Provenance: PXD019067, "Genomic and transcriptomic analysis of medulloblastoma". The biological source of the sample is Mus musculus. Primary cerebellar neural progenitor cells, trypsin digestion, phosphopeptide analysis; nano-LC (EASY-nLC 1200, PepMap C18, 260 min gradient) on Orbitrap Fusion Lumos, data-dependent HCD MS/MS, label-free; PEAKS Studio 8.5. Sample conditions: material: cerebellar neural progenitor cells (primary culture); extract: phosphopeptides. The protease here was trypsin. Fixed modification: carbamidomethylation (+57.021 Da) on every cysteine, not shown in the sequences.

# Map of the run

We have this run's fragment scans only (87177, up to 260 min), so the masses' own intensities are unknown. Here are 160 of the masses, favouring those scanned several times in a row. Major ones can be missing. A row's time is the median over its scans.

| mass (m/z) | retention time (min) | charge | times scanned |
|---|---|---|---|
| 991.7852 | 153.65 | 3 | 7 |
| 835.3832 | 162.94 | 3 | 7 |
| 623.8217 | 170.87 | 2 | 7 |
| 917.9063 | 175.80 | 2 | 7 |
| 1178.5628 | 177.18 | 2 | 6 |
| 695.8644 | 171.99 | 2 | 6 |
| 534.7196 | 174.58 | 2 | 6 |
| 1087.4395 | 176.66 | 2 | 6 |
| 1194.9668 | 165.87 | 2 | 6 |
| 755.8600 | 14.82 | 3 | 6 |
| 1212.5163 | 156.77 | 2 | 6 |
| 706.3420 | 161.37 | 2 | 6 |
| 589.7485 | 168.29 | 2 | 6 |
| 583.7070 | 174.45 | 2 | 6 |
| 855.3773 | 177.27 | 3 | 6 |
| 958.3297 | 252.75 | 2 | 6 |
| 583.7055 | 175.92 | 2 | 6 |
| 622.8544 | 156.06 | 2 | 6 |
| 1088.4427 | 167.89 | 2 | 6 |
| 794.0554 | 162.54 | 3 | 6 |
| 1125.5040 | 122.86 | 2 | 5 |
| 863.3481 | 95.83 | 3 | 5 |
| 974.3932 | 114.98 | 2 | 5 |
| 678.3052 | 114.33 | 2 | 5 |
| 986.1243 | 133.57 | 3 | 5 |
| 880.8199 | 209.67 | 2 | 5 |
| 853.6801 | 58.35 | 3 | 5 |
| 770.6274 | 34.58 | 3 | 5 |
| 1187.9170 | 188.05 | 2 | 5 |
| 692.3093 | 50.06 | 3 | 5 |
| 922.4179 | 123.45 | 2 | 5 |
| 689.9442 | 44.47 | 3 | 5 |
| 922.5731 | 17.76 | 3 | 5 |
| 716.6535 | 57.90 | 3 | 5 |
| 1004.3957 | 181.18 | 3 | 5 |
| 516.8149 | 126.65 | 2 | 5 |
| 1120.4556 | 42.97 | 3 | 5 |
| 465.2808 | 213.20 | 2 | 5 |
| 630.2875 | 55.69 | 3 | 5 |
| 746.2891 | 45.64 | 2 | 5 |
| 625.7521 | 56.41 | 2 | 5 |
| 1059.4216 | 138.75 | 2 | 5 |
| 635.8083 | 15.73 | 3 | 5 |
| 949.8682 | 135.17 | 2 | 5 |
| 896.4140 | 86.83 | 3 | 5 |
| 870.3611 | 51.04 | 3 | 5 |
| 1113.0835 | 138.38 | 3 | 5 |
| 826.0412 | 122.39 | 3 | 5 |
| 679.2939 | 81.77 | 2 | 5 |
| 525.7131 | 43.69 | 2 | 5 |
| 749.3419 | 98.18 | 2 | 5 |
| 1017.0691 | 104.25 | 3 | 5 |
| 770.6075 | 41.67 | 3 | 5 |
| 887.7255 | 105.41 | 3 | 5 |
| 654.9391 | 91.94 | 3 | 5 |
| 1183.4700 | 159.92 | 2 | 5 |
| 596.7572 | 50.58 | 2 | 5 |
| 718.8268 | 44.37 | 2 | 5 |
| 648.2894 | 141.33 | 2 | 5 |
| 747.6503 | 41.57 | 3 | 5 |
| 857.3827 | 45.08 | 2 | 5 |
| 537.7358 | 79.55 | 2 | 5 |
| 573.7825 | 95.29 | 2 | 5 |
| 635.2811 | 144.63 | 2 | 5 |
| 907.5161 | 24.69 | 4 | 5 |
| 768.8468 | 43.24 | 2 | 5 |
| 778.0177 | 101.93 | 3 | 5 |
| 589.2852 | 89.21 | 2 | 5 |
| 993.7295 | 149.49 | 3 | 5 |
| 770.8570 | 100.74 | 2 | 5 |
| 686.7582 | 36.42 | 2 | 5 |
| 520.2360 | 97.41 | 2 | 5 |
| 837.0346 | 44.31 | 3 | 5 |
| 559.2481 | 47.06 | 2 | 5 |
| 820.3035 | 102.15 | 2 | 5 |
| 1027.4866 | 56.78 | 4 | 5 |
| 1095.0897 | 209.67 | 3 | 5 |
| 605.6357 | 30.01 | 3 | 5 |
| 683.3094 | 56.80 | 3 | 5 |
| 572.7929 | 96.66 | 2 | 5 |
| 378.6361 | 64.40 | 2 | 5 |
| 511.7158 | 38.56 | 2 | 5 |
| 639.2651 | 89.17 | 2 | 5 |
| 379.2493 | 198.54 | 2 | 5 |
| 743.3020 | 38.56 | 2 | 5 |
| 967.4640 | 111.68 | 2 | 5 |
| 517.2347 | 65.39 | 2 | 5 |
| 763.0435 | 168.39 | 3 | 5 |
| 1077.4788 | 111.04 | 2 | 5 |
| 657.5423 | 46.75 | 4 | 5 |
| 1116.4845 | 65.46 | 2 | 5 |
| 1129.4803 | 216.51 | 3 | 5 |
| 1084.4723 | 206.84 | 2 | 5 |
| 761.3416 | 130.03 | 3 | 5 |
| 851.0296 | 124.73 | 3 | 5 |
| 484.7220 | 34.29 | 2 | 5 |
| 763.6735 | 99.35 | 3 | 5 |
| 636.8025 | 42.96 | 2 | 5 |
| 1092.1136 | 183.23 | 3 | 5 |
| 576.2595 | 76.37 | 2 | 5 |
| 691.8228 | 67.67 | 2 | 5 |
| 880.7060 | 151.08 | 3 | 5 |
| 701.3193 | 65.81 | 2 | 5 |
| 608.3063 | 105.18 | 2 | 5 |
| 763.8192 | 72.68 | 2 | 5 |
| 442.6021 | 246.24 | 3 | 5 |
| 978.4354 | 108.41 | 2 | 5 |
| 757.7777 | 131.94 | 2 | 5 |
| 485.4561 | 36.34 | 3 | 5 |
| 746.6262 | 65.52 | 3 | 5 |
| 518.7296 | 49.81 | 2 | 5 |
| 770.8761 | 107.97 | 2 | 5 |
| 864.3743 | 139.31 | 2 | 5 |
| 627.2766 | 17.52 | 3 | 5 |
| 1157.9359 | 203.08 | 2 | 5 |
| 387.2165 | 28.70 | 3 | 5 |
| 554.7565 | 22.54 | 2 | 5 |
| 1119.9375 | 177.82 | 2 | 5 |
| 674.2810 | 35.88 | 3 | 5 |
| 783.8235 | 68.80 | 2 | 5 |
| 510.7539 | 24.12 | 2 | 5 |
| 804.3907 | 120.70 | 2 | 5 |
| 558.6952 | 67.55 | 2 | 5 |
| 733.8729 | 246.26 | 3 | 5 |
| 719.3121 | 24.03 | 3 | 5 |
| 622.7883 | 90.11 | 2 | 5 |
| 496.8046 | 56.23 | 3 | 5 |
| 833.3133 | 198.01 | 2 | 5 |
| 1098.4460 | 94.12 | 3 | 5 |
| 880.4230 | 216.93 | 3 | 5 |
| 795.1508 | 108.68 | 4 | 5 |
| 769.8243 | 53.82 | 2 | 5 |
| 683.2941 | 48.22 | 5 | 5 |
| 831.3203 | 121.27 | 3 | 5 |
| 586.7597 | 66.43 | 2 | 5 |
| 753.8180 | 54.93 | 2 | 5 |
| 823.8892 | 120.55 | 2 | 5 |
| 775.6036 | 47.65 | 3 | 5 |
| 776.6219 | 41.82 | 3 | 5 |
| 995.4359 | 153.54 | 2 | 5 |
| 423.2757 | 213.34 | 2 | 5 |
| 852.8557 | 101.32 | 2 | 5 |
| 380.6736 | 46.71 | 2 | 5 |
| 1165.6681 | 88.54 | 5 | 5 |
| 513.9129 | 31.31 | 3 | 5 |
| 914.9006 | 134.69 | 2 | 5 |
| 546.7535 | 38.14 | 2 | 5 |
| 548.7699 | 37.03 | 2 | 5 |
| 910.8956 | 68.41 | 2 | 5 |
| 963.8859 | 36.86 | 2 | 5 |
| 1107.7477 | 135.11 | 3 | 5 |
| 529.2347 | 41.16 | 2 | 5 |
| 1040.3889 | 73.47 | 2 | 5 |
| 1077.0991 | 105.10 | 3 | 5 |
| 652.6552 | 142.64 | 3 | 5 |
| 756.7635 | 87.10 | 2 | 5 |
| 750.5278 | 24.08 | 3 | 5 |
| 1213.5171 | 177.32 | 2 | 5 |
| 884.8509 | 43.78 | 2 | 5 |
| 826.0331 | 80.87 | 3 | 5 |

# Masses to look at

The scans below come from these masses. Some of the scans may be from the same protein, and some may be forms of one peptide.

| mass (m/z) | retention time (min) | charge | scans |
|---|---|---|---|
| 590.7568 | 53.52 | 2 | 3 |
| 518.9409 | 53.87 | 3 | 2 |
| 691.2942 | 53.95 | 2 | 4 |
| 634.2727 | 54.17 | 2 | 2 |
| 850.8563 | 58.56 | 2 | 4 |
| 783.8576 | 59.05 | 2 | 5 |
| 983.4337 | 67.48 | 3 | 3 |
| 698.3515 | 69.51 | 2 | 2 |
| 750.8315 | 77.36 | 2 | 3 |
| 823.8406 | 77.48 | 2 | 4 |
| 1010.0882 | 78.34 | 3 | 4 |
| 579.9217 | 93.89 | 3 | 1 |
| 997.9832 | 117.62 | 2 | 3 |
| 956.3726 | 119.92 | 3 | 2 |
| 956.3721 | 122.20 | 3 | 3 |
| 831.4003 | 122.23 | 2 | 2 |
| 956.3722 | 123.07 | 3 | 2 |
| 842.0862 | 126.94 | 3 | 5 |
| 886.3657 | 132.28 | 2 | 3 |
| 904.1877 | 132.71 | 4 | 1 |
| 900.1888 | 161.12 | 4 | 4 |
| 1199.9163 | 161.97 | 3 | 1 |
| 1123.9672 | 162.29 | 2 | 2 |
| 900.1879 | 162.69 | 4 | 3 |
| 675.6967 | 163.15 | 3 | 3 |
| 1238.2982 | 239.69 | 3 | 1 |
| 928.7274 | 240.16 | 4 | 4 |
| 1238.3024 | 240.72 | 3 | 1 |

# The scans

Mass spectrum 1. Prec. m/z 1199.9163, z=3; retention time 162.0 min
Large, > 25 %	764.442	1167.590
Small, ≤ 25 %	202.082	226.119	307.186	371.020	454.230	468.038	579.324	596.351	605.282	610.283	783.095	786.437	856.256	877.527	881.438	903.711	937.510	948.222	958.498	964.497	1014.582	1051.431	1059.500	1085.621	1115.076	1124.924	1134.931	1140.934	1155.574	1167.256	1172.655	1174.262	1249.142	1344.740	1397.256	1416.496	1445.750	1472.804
Shortlist: {"SS[Phospho]PQLDPLRKS[Phospho]PTMEQAVQTASAHLPAPAPVGR": "55%", "S[Phospho]SPQLDPLRKS[Phospho]PTMEQAVQTASAHLPAPAPVGR": "30%"}
These differ only in where the modification sits.
From: Protein LSM14 homolog A (Lsm14a, Q8K2F8)
Fragment ions for the leading candidate: 226.119 [internal-PQ], 454.230 [internal-PQLD], 579.324 [y6-NH3], 596.351 [y6], 610.283 [b6-H3PO4], 764.442 [y8], 786.437 [y16 2+], 877.527 [y9], 1014.582 [y10], 1085.621 [y11], 1115.076 [y22 2+], 1167.256 [precursor-H3PO4 3+], 1172.655 [y12], 1344.740 [y14], 1445.750 [y27 2+], 1472.804 [y15]

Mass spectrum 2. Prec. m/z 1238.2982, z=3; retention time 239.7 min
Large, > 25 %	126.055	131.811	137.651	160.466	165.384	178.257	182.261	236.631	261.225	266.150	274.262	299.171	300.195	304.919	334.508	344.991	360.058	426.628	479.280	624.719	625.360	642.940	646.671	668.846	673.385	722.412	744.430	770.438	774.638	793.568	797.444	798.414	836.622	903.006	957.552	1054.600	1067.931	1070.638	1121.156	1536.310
Shortlist: {"APTGAPS[Phospho]PGPPS[Phospho]PGPVVLPAPPAPPPPPPPPPPLPPSR selected as M+1": "55%"}
From: Widely-interspaced zinc finger motifs (Wiz, F6ZBR8), if the peptide is right
Fragment ions: 266.150 [internal-PAP], 479.280 [y9 2+], 673.385 [y13 2+], 770.438 [y15 2+], 797.444 [y16-NH3 2+], 903.006 [y18 2+], 957.552 [y9], 1054.600 [y10]

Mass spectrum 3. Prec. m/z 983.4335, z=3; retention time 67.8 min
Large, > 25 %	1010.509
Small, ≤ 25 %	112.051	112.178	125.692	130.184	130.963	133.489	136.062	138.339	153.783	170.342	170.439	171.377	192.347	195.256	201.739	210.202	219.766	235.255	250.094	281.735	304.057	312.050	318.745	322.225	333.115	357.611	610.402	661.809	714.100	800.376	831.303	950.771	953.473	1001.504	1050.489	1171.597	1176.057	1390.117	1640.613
Shortlist: {"VS[Phospho]DSESEDPPRPQASDSESEELPKPR": "35%", "VSDS[Phospho]ESEDPPRPQASDSESEELPKPR": "20%"}
These differ only in where the modification sits.
From: Protein IWS1 homolog (Iws1, Q8C1D8), if the peptide is right
Fragment ions for the leading candidate: 610.402 [y5], 831.303 [b8-H3PO4], 950.771 [precursor-H3PO4 3+], 953.473 [y17-NH3 2+], 1001.504 [y18-H2O 2+], 1010.509 [y18 2+], 1171.597 [y10], 1176.057 [y21 2+]

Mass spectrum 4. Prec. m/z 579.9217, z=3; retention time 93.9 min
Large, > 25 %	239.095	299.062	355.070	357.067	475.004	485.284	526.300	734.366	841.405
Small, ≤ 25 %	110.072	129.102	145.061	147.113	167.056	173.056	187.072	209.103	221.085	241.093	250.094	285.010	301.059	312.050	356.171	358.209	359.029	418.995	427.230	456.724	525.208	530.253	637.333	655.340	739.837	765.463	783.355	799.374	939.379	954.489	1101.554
Shortlist: {"DGSAAHFLGEEVS[Phospho]PNK": "99%"}
From: LEK1 (Cenpf, Q155P7)
Fragment ions: 110.072 [H immonium], 129.102 [y1-H2O], 145.061 [a2], 147.113 [y1], 173.056 [b2], 356.171 [internal-AHF], 358.209 [y3], 427.230 [y4-H3PO4], 525.208 [y4], 526.300 [y5-H3PO4], 655.340 [y6-H3PO4], 734.366 [y14-H3PO4 2+], 739.837 [y13 2+], 783.355 [y14 2+], 799.374 [b8], 841.405 [y8-H3PO4], 939.379 [y8], 954.489 [y9-H3PO4], 1101.554 [y10-H3PO4]

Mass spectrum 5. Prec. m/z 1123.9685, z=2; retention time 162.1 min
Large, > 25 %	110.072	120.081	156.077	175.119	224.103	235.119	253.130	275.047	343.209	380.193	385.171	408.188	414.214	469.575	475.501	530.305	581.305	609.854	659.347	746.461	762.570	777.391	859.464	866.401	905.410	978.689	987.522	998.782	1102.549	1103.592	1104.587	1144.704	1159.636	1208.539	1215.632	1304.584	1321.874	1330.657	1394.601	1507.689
Shortlist: {"QNS[Phospho]LGCIGECGVDSAFEAPR": "90%"}
From: Mex3 RNA binding family member A (Mex3a, G3UYU0)
Fragment ions: 120.081 [F immonium], 175.119 [y1], 343.209 [y3], 777.391 [y7], 1208.539 [y11], 1394.601 [y13], 1507.689 [y14]

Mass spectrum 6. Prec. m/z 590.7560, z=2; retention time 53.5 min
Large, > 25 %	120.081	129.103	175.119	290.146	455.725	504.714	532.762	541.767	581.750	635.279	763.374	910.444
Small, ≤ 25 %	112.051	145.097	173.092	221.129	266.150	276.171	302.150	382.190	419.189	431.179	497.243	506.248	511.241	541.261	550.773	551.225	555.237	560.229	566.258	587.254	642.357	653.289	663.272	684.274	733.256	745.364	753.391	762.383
Shortlist: {"ATFKS[Phospho]FEDR": "99%"}
From: Tumor protein D54 (Tpd52l2, Q9CYZ2)
Fragment ions: 120.081 [F immonium], 145.097 [a2], 173.092 [b2], 175.119 [y1], 276.171 [internal-FK], 290.146 [y2], 302.150 [b3-H2O], 382.190 [y6-H3PO4 2+], 419.189 [y3], 431.179 [y6 2+], 455.725 [y7-H3PO4 2+], 504.714 [y7 2+], 506.248 [y8-H3PO4 2+], 541.767 [precursor-H3PO4 2+], 555.237 [y8 2+], 566.258 [y4], 581.750 [precursor-H2O 2+], 635.279 [y5-H3PO4], 733.256 [y5], 763.374 [y6-H3PO4], 910.444 [y7-H3PO4]

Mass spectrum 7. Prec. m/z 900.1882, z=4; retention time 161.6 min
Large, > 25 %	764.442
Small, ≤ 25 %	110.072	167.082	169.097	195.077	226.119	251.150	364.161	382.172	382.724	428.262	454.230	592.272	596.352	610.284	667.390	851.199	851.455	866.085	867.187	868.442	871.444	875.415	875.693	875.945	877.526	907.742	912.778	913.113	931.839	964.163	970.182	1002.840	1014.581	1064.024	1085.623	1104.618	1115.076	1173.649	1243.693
Shortlist: {"SS[Phospho]PQLDPLRKS[Phospho]PTMEQAVQTASAHLPAPAPVGR": "50%", "S[Phospho]SPQLDPLRKS[Phospho]PTMEQAVQTASAHLPAPAPVGR": "35%"}
These differ only in where the modification sits.
From: Protein LSM14 homolog A (Lsm14a, Q8K2F8)
Fragment ions for the leading candidate: 110.072 [H immonium], 169.097 [internal-PA], 226.119 [internal-PQ], 251.150 [internal-HL], 382.172 [b4-H3PO4], 382.724 [y8 2+], 428.262 [y4], 454.230 [internal-PQLD], 596.352 [y6], 610.284 [b6-H3PO4], 667.390 [y7], 764.442 [y8], 875.693 [precursor-H3PO4 4+], 877.526 [y9], 907.742 [b24 3+], 964.163 [y27 3+], 1014.581 [y10], 1085.623 [y11], 1104.618 [b10-H3PO4], 1115.076 [y22 2+], 1243.693 [y13]

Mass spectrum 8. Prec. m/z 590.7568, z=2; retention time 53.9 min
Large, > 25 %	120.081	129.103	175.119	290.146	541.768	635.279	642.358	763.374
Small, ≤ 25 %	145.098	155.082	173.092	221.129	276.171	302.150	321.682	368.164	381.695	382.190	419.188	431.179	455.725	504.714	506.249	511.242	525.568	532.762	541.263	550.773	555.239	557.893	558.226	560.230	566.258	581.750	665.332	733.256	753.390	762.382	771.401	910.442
The same precursor as scan 6 and at about the same time. Recurring here: scan 6's y1, y2, y3, y4, y5, y6 2+, y7 2+ and y8 2+.
Shortlist: {"ATFKS[Phospho]FEDR": "99%"}
From: Tumor protein D54 (Tpd52l2, Q9CYZ2)
Fragment ions: 120.081 [F immonium], 145.098 [a2], 155.082 [b2-H2O], 173.092 [b2], 175.119 [y1], 276.171 [internal-FK], 290.146 [y2], 302.150 [b3-H2O], 382.190 [y6-H3PO4 2+], 419.188 [y3], 431.179 [y6 2+], 455.725 [y7-H3PO4 2+], 504.714 [y7 2+], 506.249 [y8-H3PO4 2+], 541.768 [precursor-H3PO4 2+], 555.239 [y8 2+], 566.258 [y4], 581.750 [precursor-H2O 2+], 635.279 [y5-H3PO4], 733.256 [y5], 763.374 [y6-H3PO4], 910.442 [y7-H3PO4]

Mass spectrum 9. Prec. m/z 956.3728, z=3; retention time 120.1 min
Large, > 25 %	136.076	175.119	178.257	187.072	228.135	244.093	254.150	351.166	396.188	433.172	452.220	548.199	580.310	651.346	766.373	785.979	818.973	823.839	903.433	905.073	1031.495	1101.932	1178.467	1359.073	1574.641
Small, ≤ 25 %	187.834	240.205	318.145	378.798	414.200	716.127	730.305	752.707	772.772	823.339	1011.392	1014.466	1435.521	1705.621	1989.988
Shortlist: {"EGINPGYDDYADS[Phospho]DEDQHDAYLER": "99%"}
From: FACT complex subunit SSRP1 (Ssrp1, Q08943)
Fragment ions: 136.076 [Y immonium], 175.119 [y1], 187.072 [b2], 228.135 [internal-IN], 244.093 [internal-DQ], 318.145 [internal-PGY], 396.188 [b4-H2O], 414.200 [b4], 433.172 [internal-PGYD], 452.220 [y7 2+], 548.199 [internal-PGYDD], 580.310 [y4], 651.346 [y5], 730.305 [y12-H3PO4 2+], 766.373 [y6], 823.339 [y14-H3PO4 2+], 823.839 [y14-H3PO4 2+ isotope], 903.433 [y7], 1014.466 [y8-NH3], 1031.495 [y8], 1178.467 [b11-NH3], 1574.641 [y13-H3PO4]

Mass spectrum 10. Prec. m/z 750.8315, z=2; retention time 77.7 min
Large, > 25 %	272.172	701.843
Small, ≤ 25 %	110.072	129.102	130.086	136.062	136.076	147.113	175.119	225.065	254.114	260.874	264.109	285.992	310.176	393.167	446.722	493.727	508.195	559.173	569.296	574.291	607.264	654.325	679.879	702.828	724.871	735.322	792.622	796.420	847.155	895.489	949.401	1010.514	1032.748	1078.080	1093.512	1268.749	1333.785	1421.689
Shortlist: {"S[Phospho]WHDVQVSTAYK": "99%"}
From: a variant or close relative of Tumor protein D54 (Tpd52l2, Q9CYZ2)
Fragment ions: 110.072 [H immonium], 129.102 [y1-H2O], 130.086 [y1-NH3], 136.076 [Y immonium], 147.113 [y1], 310.176 [y2], 393.167 [b3-H3PO4], 508.195 [b4-H3PO4], 569.296 [y5], 574.291 [y10 2+], 607.264 [b5-H3PO4], 701.843 [precursor-H3PO4 2+], 735.322 [b6-H3PO4], 796.420 [y7], 895.489 [y8], 1010.514 [y9], 1093.512 [b10-H3PO4]

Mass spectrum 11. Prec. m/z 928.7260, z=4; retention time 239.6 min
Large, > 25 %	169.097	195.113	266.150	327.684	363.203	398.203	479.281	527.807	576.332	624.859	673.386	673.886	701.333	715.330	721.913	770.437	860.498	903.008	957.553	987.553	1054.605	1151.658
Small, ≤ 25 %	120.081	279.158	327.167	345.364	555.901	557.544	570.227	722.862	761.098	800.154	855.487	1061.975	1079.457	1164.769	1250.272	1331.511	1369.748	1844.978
Shortlist: {"APTGAPS[Phospho]PGPPS[Phospho]PGPVVLPAPPAPPPPPPPPPPLPPSR": "90%"}
From: Widely-interspaced zinc finger motifs (Wiz, F6ZBR8)
Fragment ions: 169.097 [b2], 195.113 [internal-PP], 266.150 [internal-PAP], 327.167 [b4], 363.203 [internal-PAPP], 398.203 [b5], 479.281 [y9 2+], 527.807 [y10 2+], 576.332 [y11 2+], 624.859 [y12 2+], 673.386 [y13 2+], 721.913 [y14 2+], 770.437 [y15 2+], 860.498 [y8], 903.008 [y18 2+], 957.553 [y9], 1054.605 [y10], 1079.457 [b12-H3PO4], 1151.658 [y11], 1331.511 [b14]

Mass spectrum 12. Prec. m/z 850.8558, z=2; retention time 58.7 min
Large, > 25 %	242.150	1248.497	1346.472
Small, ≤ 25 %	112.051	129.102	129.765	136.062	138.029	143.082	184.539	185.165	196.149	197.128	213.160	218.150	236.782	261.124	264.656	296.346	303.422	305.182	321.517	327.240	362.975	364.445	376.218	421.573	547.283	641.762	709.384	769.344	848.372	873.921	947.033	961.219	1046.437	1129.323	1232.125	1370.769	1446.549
Shortlist: {"AAVLSDS[Phospho]EDDAGNASAK": "98%"}
From: Protein IWS1 homolog (Iws1, Q8C1D8)
Fragment ions: 129.102 [y1-H2O], 143.082 [b2], 185.165 [internal-VL-CO], 213.160 [internal-VL], 218.150 [y2], 242.150 [b3], 305.182 [y3], 376.218 [y4], 547.283 [y6], 848.372 [y9], 1046.437 [y11-H3PO4], 1248.497 [y13-H3PO4], 1346.472 [y13]

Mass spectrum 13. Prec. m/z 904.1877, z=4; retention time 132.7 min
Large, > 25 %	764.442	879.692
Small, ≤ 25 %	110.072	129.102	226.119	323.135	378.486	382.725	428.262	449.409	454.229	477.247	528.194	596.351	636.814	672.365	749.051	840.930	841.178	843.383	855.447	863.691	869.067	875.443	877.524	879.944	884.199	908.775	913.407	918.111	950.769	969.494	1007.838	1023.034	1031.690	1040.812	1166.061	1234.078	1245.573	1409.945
Shortlist: {"SS[Phospho]PQLDPLRKS[Phospho]PTM[Oxidation]EQAVQTASAHLPAPAPVGR": "15%", "S[Phospho]SPQLDPLRKS[Phospho]PTM[Oxidation]EQAVQTASAHLPAPAPVGR": "10%", "SS[Phospho]PQLDPLRKSPTM[Oxidation]EQAVQTAS[Phospho]AHLPAPAPVGR": "5%", "S[Phospho]S[Phospho]PQLDPLRKSPTM[Oxidation]EQAVQTASAHLPAPAPVGR": "5%"}
These differ only in where the modification sits.
From: Protein LSM14 homolog A (Lsm14a, Q8K2F8), if the peptide is right
Fragment ions for the leading candidate: 110.072 [H immonium], 226.119 [internal-PQ], 382.725 [y8 2+], 428.262 [y4], 454.229 [internal-PQLD], 596.351 [y6], 749.051 [y22 3+], 764.442 [y8], 877.524 [y9], 879.692 [precursor-H3PO4 4+], 879.944 [precursor-H3PO4 4+ isotope], 950.769 [b25 3+], 969.494 [y27 3+], 1007.838 [y28 3+]

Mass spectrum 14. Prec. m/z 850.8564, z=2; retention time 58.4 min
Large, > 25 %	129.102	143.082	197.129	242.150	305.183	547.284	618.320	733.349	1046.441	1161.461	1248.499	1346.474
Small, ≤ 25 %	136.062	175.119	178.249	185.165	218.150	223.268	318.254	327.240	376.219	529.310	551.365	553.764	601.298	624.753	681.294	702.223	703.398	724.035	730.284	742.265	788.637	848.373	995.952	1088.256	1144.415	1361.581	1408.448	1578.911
The same precursor as scan 12 and at about the same time. Recurring here: that scan's b2, b3, y2, y3, y4, y6, y9 and y13.
Shortlist: {"AAVLSDS[Phospho]EDDAGNASAK": "99%"}
From: Protein IWS1 homolog (Iws1, Q8C1D8)
Fragment ions: 129.102 [y1-H2O], 143.082 [b2], 218.150 [y2], 242.150 [b3], 305.183 [y3], 376.219 [y4], 547.284 [y6], 601.298 [y7-NH3], 618.320 [y7], 624.753 [y13-H3PO4 2+], 681.294 [y14-H3PO4 2+], 730.284 [y14 2+], 733.349 [y8], 848.373 [y9], 1046.441 [y11-H3PO4], 1144.415 [y11], 1161.461 [y12-H3PO4], 1248.499 [y13-H3PO4], 1346.474 [y13], 1361.581 [y14-H3PO4]

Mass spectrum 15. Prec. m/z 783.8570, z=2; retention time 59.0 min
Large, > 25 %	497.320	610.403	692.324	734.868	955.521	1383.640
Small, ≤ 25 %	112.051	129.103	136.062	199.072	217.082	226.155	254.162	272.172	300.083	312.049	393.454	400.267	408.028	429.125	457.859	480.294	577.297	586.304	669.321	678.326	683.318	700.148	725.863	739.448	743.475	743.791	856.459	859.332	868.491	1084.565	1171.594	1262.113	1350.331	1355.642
Shortlist: {"IS[Phospho]DSESEELPKPR": "95%"}
From: Protein IWS1 homolog (Iws1, Q8C1D8)
Fragment ions: 199.072 [internal-SE-H2O], 217.082 [internal-SE], 226.155 [internal-PK], 254.162 [y2-H2O], 272.172 [y2], 400.267 [y3], 480.294 [y4-NH3], 497.320 [y4], 577.297 [y10-H2O 2+], 586.304 [y10 2+], 610.403 [y5], 678.326 [y12-H3PO4 2+], 734.868 [precursor-H3PO4 2+], 739.448 [y6], 859.332 [b8-H3PO4], 868.491 [y7], 955.521 [y8], 1084.565 [y9], 1171.594 [y10], 1355.642 [y12-H3PO4]

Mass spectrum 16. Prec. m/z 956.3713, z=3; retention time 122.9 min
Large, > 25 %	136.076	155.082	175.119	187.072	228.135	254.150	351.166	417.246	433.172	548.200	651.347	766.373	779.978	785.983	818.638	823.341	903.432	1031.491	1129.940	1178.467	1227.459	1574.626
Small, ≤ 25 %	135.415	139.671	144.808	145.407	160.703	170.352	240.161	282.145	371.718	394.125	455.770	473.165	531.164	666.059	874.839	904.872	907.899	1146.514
Same precursor as scan 9, but 3 min later. Recurring here: that scan's b2, y1, y5, y6, y7 and y8.
Shortlist: {"EGINPGYDDYADS[Phospho]DEDQHDAYLER": "99%"}
From: FACT complex subunit SSRP1 (Ssrp1, Q08943)
Fragment ions: 136.076 [Y immonium], 155.082 [internal-PG], 175.119 [y1], 187.072 [b2], 228.135 [internal-IN], 282.145 [b3-H2O], 394.125 [internal-YDD], 417.246 [y3], 433.172 [internal-PGYD], 548.200 [internal-PGYDD], 651.347 [y5], 766.373 [y6], 823.341 [y14-H3PO4 2+], 903.432 [y7], 904.872 [y15-H3PO4 2+], 1031.491 [y8], 1129.940 [y19-H3PO4 2+], 1146.514 [y9], 1178.467 [b11-NH3], 1227.459 [y20 2+], 1574.626 [y13-H3PO4]

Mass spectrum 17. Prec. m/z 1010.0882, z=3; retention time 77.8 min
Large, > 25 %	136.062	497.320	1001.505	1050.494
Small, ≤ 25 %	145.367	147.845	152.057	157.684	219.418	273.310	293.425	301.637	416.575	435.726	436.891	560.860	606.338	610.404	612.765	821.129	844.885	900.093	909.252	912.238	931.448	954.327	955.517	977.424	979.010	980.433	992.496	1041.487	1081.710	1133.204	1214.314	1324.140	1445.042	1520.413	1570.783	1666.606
Shortlist: {"VS[Phospho]DSESEDPPRPQAS[Phospho]DSESEELPKPR": "10%", "VSDS[Phospho]ESEDPPRPQAS[Phospho]DSESEELPKPR": "10%", "VS[Phospho]DSESEDPPRPQASDS[Phospho]ESEELPKPR": "10%", "VSDS[Phospho]ESEDPPRPQASDS[Phospho]ESEELPKPR": "10%"}
These differ only in where the modification sits.
From: Protein IWS1 homolog (Iws1, Q8C1D8), if the peptide is right
Fragment ions for the leading candidate: 497.320 [y4], 610.404 [y5], 955.517 [y8], 977.424 [precursor-H3PO4 3+], 1001.505 [y18-H3PO4 2+], 1041.487 [y18-H2O 2+], 1050.494 [y18 2+]

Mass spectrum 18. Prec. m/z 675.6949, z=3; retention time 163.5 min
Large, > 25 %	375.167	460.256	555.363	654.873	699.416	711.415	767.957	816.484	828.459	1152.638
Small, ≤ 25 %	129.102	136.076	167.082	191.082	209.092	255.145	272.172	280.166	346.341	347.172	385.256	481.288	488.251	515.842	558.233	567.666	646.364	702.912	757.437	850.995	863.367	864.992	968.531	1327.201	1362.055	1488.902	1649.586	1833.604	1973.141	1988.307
Shortlist: {"EPS[Phospho]PILRPNLEGSGLLPR": "90%"}
From: E3 ubiquitin-protein ligase TRIM56 (Trim56, Q80VI1)
Fragment ions: 209.092 [b2-H2O], 255.145 [y2-NH3], 272.172 [y2], 385.256 [y3], 481.288 [internal-LRPN], 555.363 [y5], 646.364 [y12-NH3 2+], 654.873 [y12 2+], 699.416 [y7], 711.415 [y13 2+], 767.957 [y14 2+], 816.484 [y15 2+], 828.459 [y8], 850.995 [y16-H3PO4 2+], 1152.638 [y11]

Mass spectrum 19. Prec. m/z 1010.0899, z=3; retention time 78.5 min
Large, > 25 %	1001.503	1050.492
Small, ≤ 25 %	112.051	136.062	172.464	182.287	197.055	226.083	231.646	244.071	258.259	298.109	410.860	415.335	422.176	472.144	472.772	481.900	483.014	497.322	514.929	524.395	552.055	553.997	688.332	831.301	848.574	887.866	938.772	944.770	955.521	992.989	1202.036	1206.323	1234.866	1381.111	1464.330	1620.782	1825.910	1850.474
Shortlist: {"VS[Phospho]DSESEDPPRPQAS[Phospho]DSESEELPKPR": "10%", "VSDS[Phospho]ESEDPPRPQAS[Phospho]DSESEELPKPR": "10%", "VS[Phospho]DSESEDPPRPQASDS[Phospho]ESEELPKPR": "10%", "VSDS[Phospho]ESEDPPRPQASDS[Phospho]ESEELPKPR": "10%"}
These differ only in where the modification sits.
From: Protein IWS1 homolog (Iws1, Q8C1D8), if the peptide is right
Fragment ions for the leading candidate: 497.322 [y4], 831.301 [b8-H3PO4], 955.521 [y8], 1001.503 [y18-H3PO4 2+], 1050.492 [y18 2+]

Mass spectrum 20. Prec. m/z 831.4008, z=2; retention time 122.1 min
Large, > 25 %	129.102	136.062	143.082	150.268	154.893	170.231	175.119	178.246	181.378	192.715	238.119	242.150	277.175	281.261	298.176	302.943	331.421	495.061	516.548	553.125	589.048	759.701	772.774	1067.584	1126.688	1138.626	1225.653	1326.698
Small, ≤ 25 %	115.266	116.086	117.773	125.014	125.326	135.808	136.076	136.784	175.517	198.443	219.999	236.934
Shortlist: {"S[Phospho]PATSAGPEQLTGLPR": "90%"}
From: Mex3 RNA binding family member A (Mex3a, G3UYU0)
Fragment ions: 175.119 [y1], 238.119 [b3-H3PO4], 1067.584 [y10], 1138.626 [y11], 1225.653 [y12], 1326.698 [y13]

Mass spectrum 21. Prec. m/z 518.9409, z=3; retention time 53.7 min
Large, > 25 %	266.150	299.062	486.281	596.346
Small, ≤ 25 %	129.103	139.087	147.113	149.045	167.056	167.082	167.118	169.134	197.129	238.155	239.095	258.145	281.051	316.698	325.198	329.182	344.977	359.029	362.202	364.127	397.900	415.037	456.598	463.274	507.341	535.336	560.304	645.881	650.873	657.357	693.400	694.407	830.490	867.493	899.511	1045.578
Shortlist: {"S[Phospho]PVPARPLPPTSQK": "99%"}
From: Protein LSM14 homolog A (Lsm14a, Q8K2F8)
Fragment ions: 129.103 [y1-H2O], 147.113 [y1], 167.082 [b2-H3PO4], 169.134 [internal-PV-CO], 197.129 [internal-PV], 258.145 [y2-NH3], 266.150 [b3-H3PO4], 325.198 [internal-PAR], 329.182 [y6 2+], 362.202 [y3], 364.127 [b3], 397.900 [y11 3+], 463.274 [y13 3+], 486.281 [precursor-H3PO4 3+], 535.336 [internal-PARPL], 560.304 [y5], 596.346 [y11 2+], 645.881 [y12 2+], 657.357 [y6], 694.407 [y13 2+], 867.493 [y8]

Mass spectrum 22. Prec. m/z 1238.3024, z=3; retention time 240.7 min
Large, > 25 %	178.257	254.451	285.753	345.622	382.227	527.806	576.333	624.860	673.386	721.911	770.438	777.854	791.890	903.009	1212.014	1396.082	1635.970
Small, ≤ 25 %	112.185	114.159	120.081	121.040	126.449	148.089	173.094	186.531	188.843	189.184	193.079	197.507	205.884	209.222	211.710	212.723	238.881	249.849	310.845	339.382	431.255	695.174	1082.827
Shortlist: {"APTGAPS[Phospho]PGPPS[Phospho]PGPVVLPAPPAPPPPPPPPPPLPPSR selected as M+1": "50%"}
From: Widely-interspaced zinc finger motifs (Wiz, F6ZBR8), if the peptide is right
Fragment ions: 382.227 [y7 2+], 527.806 [y10 2+], 576.333 [y11 2+], 624.860 [y12 2+], 673.386 [y13 2+], 721.911 [y14 2+], 770.438 [y15 2+], 903.009 [y18 2+]

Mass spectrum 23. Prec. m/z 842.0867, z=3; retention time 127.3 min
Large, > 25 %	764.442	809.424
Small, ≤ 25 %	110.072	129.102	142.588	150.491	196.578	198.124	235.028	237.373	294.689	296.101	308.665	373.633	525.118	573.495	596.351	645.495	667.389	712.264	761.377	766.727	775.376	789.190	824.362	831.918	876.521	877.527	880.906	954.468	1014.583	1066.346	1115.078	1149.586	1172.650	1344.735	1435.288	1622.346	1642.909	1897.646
Shortlist: {"KS[Phospho]PTMEQAVQTASAHLPAPAPVGR": "90%"}
From: Protein LSM14 homolog A (Lsm14a, Q8K2F8)
Fragment ions: 110.072 [H immonium], 198.124 [b2-H3PO4], 296.101 [b2], 596.351 [y6], 667.389 [y7], 764.442 [y8], 775.376 [b15-H3PO4 2+], 809.424 [precursor-H3PO4 3+], 824.362 [b15 2+], 831.918 [b16-H3PO4 2+], 877.527 [y9], 880.906 [b16 2+], 954.468 [b9-H3PO4], 1014.583 [y10], 1115.078 [y22 2+], 1149.586 [y23-H3PO4 2+], 1172.650 [y12], 1344.735 [y14], 1642.909 [y17]

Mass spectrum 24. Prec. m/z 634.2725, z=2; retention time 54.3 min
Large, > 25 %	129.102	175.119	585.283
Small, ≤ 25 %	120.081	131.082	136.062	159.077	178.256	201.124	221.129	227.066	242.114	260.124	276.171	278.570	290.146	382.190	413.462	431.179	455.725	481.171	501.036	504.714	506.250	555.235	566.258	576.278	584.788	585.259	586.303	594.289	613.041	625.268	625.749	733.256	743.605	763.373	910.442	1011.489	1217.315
Against scan 8, the neutral mass is about 87.03 Da heavier. Shared peaks include that scan's y1, y2, y4, y5, y6 2+, y7 2+ and y8 2+. Shifted by that mass: scan 8's b2 to 260.124 (b3 here).
Shortlist: {"SATFKS[Phospho]FEDR": "99%"}
From: Tumor protein D54 (Tpd52l2, Q9CYZ2)
Fragment ions: 120.081 [F immonium], 131.082 [a2], 159.077 [b2], 175.119 [y1], 242.114 [b3-H2O], 260.124 [b3], 276.171 [internal-FK], 290.146 [y2], 382.190 [y6-H3PO4 2+], 431.179 [y6 2+], 455.725 [y7-H3PO4 2+], 504.714 [y7 2+], 506.250 [y8-H3PO4 2+], 555.235 [y8 2+], 566.258 [y4], 585.283 [precursor-H3PO4 2+], 625.268 [precursor-H2O 2+], 733.256 [y5], 763.373 [y6-H3PO4], 910.442 [y7-H3PO4], 1011.489 [y8-H3PO4]

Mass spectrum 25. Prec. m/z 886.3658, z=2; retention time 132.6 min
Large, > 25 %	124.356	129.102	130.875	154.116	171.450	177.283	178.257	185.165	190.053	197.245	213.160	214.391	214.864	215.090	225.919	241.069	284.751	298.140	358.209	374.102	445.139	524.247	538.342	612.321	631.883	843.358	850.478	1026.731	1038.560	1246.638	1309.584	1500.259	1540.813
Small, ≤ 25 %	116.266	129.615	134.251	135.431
Shortlist: {"[Acetyl]-M[Oxidation]DSASQDINLNS[Phospho]PNK": "55%"}
From: Tumor protein D54 (Tpd52l2, Q9CYZ2), if the peptide is right
Fragment ions: 129.102 [y1-H2O], 190.053 [b1], 358.209 [y3], 374.102 [b3-H2O], 445.139 [b4-H2O], 1309.584 [y11]

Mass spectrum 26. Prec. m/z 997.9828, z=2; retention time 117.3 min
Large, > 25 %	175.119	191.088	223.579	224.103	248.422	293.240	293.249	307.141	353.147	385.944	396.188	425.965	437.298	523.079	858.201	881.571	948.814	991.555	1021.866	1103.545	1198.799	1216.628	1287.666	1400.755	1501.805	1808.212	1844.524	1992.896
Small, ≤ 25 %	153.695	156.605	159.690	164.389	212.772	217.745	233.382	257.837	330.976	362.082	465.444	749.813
Shortlist: {"S[Phospho]PGTATLALSQQQSLQER": "90%"}
From: Splicing factor Cactin (Cactin, Q9CS00)
Fragment ions: 175.119 [y1], 224.103 [b3-H3PO4], 396.188 [b5-H3PO4], 1103.545 [y9], 1216.628 [y10], 1287.666 [y11], 1400.755 [y12], 1501.805 [y13]

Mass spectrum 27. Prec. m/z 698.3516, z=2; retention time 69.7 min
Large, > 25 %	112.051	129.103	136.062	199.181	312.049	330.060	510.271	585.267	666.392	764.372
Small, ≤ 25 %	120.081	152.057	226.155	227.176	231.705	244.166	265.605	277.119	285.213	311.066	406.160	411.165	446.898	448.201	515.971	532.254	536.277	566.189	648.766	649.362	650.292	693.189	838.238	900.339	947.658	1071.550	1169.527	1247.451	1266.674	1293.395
Shortlist: {"LIFEEPKQS[Phospho]PK": "90%"}
From: E3 ubiquitin-protein ligase TRIM56 (Trim56, Q80VI1)
Fragment ions: 120.081 [F immonium], 129.103 [y1-H2O], 199.181 [a2], 226.155 [y2-H2O], 227.176 [b2], 244.166 [y2], 406.160 [internal-FEE], 411.165 [y3], 536.277 [y9-H3PO4 2+], 585.267 [y9 2+], 649.362 [precursor-H3PO4 2+], 650.292 [y5-NH3], 666.392 [y6-H3PO4], 764.372 [y6], 1071.550 [y9-H3PO4], 1169.527 [y9]

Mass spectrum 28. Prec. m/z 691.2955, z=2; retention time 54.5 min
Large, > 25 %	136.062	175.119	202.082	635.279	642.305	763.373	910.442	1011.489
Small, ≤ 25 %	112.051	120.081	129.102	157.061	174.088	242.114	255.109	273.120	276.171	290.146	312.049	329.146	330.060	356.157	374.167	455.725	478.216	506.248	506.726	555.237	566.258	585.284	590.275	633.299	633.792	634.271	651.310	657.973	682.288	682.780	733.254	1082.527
Against scan 24, this peptide measures about 114.05 Da heavier. The peaks in common include scan 24's y1, y2, y4, y5 and y8 2+. Shifted by that mass: that scan's b2 to 273.120 (b3 here), b3 to 374.167 (b4 here).
Shortlist: {"NSATFKS[Phospho]FEDR": "99%"}
From: Tumor protein D54 (Tpd52l2, Q9CYZ2)
Fragment ions: 120.081 [F immonium], 174.088 [a2], 175.119 [y1], 202.082 [b2], 255.109 [b3-H2O], 273.120 [b3], 276.171 [internal-FK], 290.146 [y2], 356.157 [b4-H2O], 374.167 [b4], 455.725 [y7-H3PO4 2+], 506.248 [y8-H3PO4 2+], 555.237 [y8 2+], 566.258 [y4], 585.284 [y10-H3PO4 2+], 634.271 [y10 2+], 635.279 [y5-H3PO4], 642.305 [precursor-H3PO4 2+], 682.288 [precursor-H2O 2+], 682.780 [precursor-NH3 2+], 733.254 [y5], 763.373 [y6-H3PO4], 910.442 [y7-H3PO4], 1011.489 [y8-H3PO4], 1082.527 [y9-H3PO4]

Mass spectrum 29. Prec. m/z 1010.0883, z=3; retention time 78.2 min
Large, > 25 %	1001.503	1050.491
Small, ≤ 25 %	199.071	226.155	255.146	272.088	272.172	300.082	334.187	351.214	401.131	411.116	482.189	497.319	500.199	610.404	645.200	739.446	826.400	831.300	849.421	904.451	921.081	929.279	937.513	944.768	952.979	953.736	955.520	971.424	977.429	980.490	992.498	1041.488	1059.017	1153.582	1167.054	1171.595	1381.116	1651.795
Shortlist: {"VS[Phospho]DSESEDPPRPQAS[Phospho]DSESEELPKPR": "45%", "VSDS[Phospho]ESEDPPRPQAS[Phospho]DSESEELPKPR": "25%", "VS[Phospho]DSESEDPPRPQASDS[Phospho]ESEELPKPR": "10%", "VSDS[Phospho]ESEDPPRPQASDS[Phospho]ESEELPKPR": "5%"}
These differ only in where the modification sits.
From: Protein IWS1 homolog (Iws1, Q8C1D8)
Fragment ions for the leading candidate: 226.155 [internal-PK], 255.146 [y2-NH3], 272.172 [y2], 351.214 [internal-PPR], 497.319 [y4], 500.199 [b5-H3PO4], 610.404 [y5], 739.446 [y6], 826.400 [y15-H3PO4 2+], 831.300 [b8-H3PO4], 904.451 [y16-H3PO4 2+], 929.279 [b8], 937.513 [y8-H2O], 952.979 [y17-H3PO4 2+], 955.520 [y8], 977.429 [precursor-H3PO4 3+], 1001.503 [y18-H3PO4 2+], 1041.488 [y18-H2O 2+], 1050.491 [y18 2+], 1059.017 [y19-H3PO4 2+], 1153.582 [y10-H2O], 1167.054 [y21-H3PO4 2+], 1171.595 [y10], 1651.795 [y15-H3PO4]

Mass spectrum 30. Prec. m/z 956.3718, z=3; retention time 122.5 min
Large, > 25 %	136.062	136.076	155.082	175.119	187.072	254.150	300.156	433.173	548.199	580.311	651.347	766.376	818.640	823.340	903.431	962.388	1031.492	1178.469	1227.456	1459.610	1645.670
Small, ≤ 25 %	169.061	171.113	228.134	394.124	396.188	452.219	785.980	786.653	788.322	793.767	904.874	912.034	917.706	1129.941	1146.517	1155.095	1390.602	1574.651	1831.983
Same precursor as scan 16 and at about the same time. The peaks in common include that scan's b2, y1, y5, y6, y7, y8, y9 and y20 2+.
Shortlist: {"EGINPGYDDYADS[Phospho]DEDQHDAYLER": "99%"}
From: FACT complex subunit SSRP1 (Ssrp1, Q08943)
Fragment ions: 136.076 [Y immonium], 155.082 [internal-PG], 169.061 [b2-H2O], 171.113 [internal-GI], 175.119 [y1], 187.072 [b2], 228.134 [internal-IN], 300.156 [b3], 394.124 [internal-YDD], 396.188 [b4-H2O], 433.173 [internal-PGYD], 452.219 [y7 2+], 548.199 [internal-PGYDD], 580.311 [y4], 651.347 [y5], 766.376 [y6], 823.340 [y14-H3PO4 2+], 903.431 [y7], 904.874 [y15-H3PO4 2+], 962.388 [y16-H3PO4 2+], 1031.492 [y8], 1129.941 [y19-H3PO4 2+], 1146.517 [y9], 1178.469 [b11-NH3], 1227.456 [y20 2+], 1390.602 [y11], 1459.610 [y12-H3PO4], 1574.651 [y13-H3PO4], 1645.670 [y14-H3PO4]

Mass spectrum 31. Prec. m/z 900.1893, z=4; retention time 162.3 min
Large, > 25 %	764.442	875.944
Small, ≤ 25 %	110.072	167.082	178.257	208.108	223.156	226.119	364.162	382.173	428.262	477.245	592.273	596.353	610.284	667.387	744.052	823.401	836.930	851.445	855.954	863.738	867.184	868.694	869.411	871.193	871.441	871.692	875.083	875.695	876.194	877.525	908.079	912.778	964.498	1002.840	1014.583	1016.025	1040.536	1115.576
Shortlist: {"SS[Phospho]PQLDPLRKS[Phospho]PTMEQAVQTASAHLPAPAPVGR": "45%", "S[Phospho]SPQLDPLRKS[Phospho]PTMEQAVQTASAHLPAPAPVGR": "30%", "SS[Phospho]PQLDPLRKSPT[Phospho]MEQAVQTASAHLPAPAPVGR": "5%"}
These differ only in where the modification sits.
From: Protein LSM14 homolog A (Lsm14a, Q8K2F8), if the peptide is right
Fragment ions for the leading candidate: 110.072 [H immonium], 226.119 [internal-PQ], 382.173 [b4-H3PO4], 428.262 [y4], 596.353 [y6], 610.284 [b6-H3PO4], 667.387 [y7], 764.442 [y8], 875.695 [precursor-H3PO4 4+], 877.525 [y9], 1014.583 [y10], 1016.025 [y20 2+]

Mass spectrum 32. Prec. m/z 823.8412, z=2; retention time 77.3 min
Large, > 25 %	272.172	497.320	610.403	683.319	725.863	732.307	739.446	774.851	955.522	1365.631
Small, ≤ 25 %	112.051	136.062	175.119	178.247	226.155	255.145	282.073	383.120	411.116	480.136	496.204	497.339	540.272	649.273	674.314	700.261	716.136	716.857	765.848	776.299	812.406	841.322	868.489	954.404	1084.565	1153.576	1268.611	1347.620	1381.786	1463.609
Compared with scan 15, the neutral mass is about 79.97 Da heavier. Shared peaks include that scan's y2, y4, y5, y6, y7, y8 and y9.
Shortlist: {"IS[Phospho]DS[Phospho]ESEELPKPR": "99%"}
From: Protein IWS1 homolog (Iws1, Q8C1D8)
Fragment ions: 175.119 [y1], 226.155 [internal-PK], 255.145 [y2-NH3], 272.172 [y2], 497.320 [y4], 610.403 [y5], 739.446 [y6], 774.851 [precursor-H3PO4 2+], 868.489 [y7], 955.522 [y8], 1084.565 [y9], 1153.576 [y10-H3PO4], 1268.611 [y11-H3PO4]

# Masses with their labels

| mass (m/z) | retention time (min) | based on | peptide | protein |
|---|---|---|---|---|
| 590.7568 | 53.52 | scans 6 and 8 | ATFKS[Phospho]FEDR | Tpd52l2 |
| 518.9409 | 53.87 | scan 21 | S[Phospho]PVPARPLPPTSQK | Lsm14a |
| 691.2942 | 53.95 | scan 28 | NSATFKS[Phospho]FEDR | Tpd52l2 |
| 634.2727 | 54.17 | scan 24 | SATFKS[Phospho]FEDR | Tpd52l2 |
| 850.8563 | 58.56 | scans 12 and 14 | AAVLSDS[Phospho]EDDAGNASAK | Iws1 |
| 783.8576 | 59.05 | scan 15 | IS[Phospho]DSESEELPKPR | Iws1 |
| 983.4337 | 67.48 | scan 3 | VS[Phospho]DSESEDPPRPQASDSESEELPKPR (only a guess) | Iws1, if the peptide is right |
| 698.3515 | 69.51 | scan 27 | LIFEEPKQS[Phospho]PK | Trim56 |
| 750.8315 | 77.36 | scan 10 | S[Phospho]WHDVQVSTAYK | a variant or close relative of Tpd52l2 |
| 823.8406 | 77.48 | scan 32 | IS[Phospho]DS[Phospho]ESEELPKPR | Iws1 |
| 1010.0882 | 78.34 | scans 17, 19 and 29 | VS[Phospho]DSESEDPPRPQAS[Phospho]DSESEELPKPR (site uncertain) | Iws1 |
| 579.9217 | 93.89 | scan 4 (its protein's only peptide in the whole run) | DGSAAHFLGEEVS[Phospho]PNK | Cenpf (rests on one peptide) |
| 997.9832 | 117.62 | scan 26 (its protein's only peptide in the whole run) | S[Phospho]PGTATLALSQQQSLQER | Cactin (rests on one peptide) |
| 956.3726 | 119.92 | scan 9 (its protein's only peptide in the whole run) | EGINPGYDDYADS[Phospho]DEDQHDAYLER | Ssrp1 (rests on one peptide) |
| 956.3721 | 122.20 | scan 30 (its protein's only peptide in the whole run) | EGINPGYDDYADS[Phospho]DEDQHDAYLER | Ssrp1 (rests on one peptide) |
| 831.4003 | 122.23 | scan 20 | S[Phospho]PATSAGPEQLTGLPR | Mex3a |
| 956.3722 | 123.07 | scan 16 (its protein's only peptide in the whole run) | EGINPGYDDYADS[Phospho]DEDQHDAYLER | Ssrp1 (rests on one peptide) |
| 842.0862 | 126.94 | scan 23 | KS[Phospho]PTMEQAVQTASAHLPAPAPVGR | Lsm14a |
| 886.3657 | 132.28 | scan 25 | [Acetyl]-M[Oxidation]DSASQDINLNS[Phospho]PNK (uncertain) | Tpd52l2, if the peptide is right |
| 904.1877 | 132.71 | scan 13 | SS[Phospho]PQLDPLRKS[Phospho]PTM[Oxidation]EQAVQTASAHLPAPAPVGR (only a guess) | Lsm14a, if the peptide is right |
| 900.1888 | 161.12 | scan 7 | SS[Phospho]PQLDPLRKS[Phospho]PTMEQAVQTASAHLPAPAPVGR (site uncertain) | Lsm14a |
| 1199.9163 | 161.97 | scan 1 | SS[Phospho]PQLDPLRKS[Phospho]PTMEQAVQTASAHLPAPAPVGR (site uncertain) | Lsm14a |
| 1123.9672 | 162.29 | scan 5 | QNS[Phospho]LGCIGECGVDSAFEAPR | Mex3a |
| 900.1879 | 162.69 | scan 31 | SS[Phospho]PQLDPLRKS[Phospho]PTMEQAVQTASAHLPAPAPVGR (only a guess) | Lsm14a, if the peptide is right |
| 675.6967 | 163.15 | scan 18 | EPS[Phospho]PILRPNLEGSGLLPR | Trim56 |
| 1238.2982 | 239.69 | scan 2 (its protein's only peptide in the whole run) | APTGAPS[Phospho]PGPPS[Phospho]PGPVVLPAPPAPPPPPPPPPPLPPSR selected as M+1 (uncertain) | Wiz, if the peptide is right (rests on one peptide) |
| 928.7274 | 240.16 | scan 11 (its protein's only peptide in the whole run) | APTGAPS[Phospho]PGPPS[Phospho]PGPVVLPAPPAPPPPPPPPPPLPPSR | Wiz (rests on one peptide) |
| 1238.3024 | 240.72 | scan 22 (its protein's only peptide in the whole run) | APTGAPS[Phospho]PGPPS[Phospho]PGPVVLPAPPAPPPPPPPPPPLPPSR selected as M+1 (uncertain) | Wiz, if the peptide is right (rests on one peptide) |

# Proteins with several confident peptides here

- Scans 1, 7, 21 and 23: 3 peptides of Protein LSM14 homolog A (Lsm14a, Q8K2F8). These scans cover residues 182-214 and 216-229 of its 462 residues. Scans 13 and 31 may belong here too.
- Scans 5 and 20: 2 peptides of Mex3 RNA binding family member A (Mex3a, G3UYU0). These scans cover residues 336-355 and 427-442 of its 520 residues.
- Scans 6, 8, 10, 24 and 28: 4 peptides of Tumor protein D54 (Tpd52l2, Q9CYZ2) or of its close relatives. Scan 25 may belong here too.
- Scans 12, 14, 15, 29 and 32: 3 peptides of Protein IWS1 homolog (Iws1, Q8C1D8). These scans cover residues 182-220 and 339-355 of its 766 residues. Scans 3, 17 and 19 may belong here too.
- Scans 18 and 27: 2 peptides of E3 ubiquitin-protein ligase TRIM56 (Trim56, Q80VI1). These scans cover residues 368-378 and 452-469 of its 734 residues.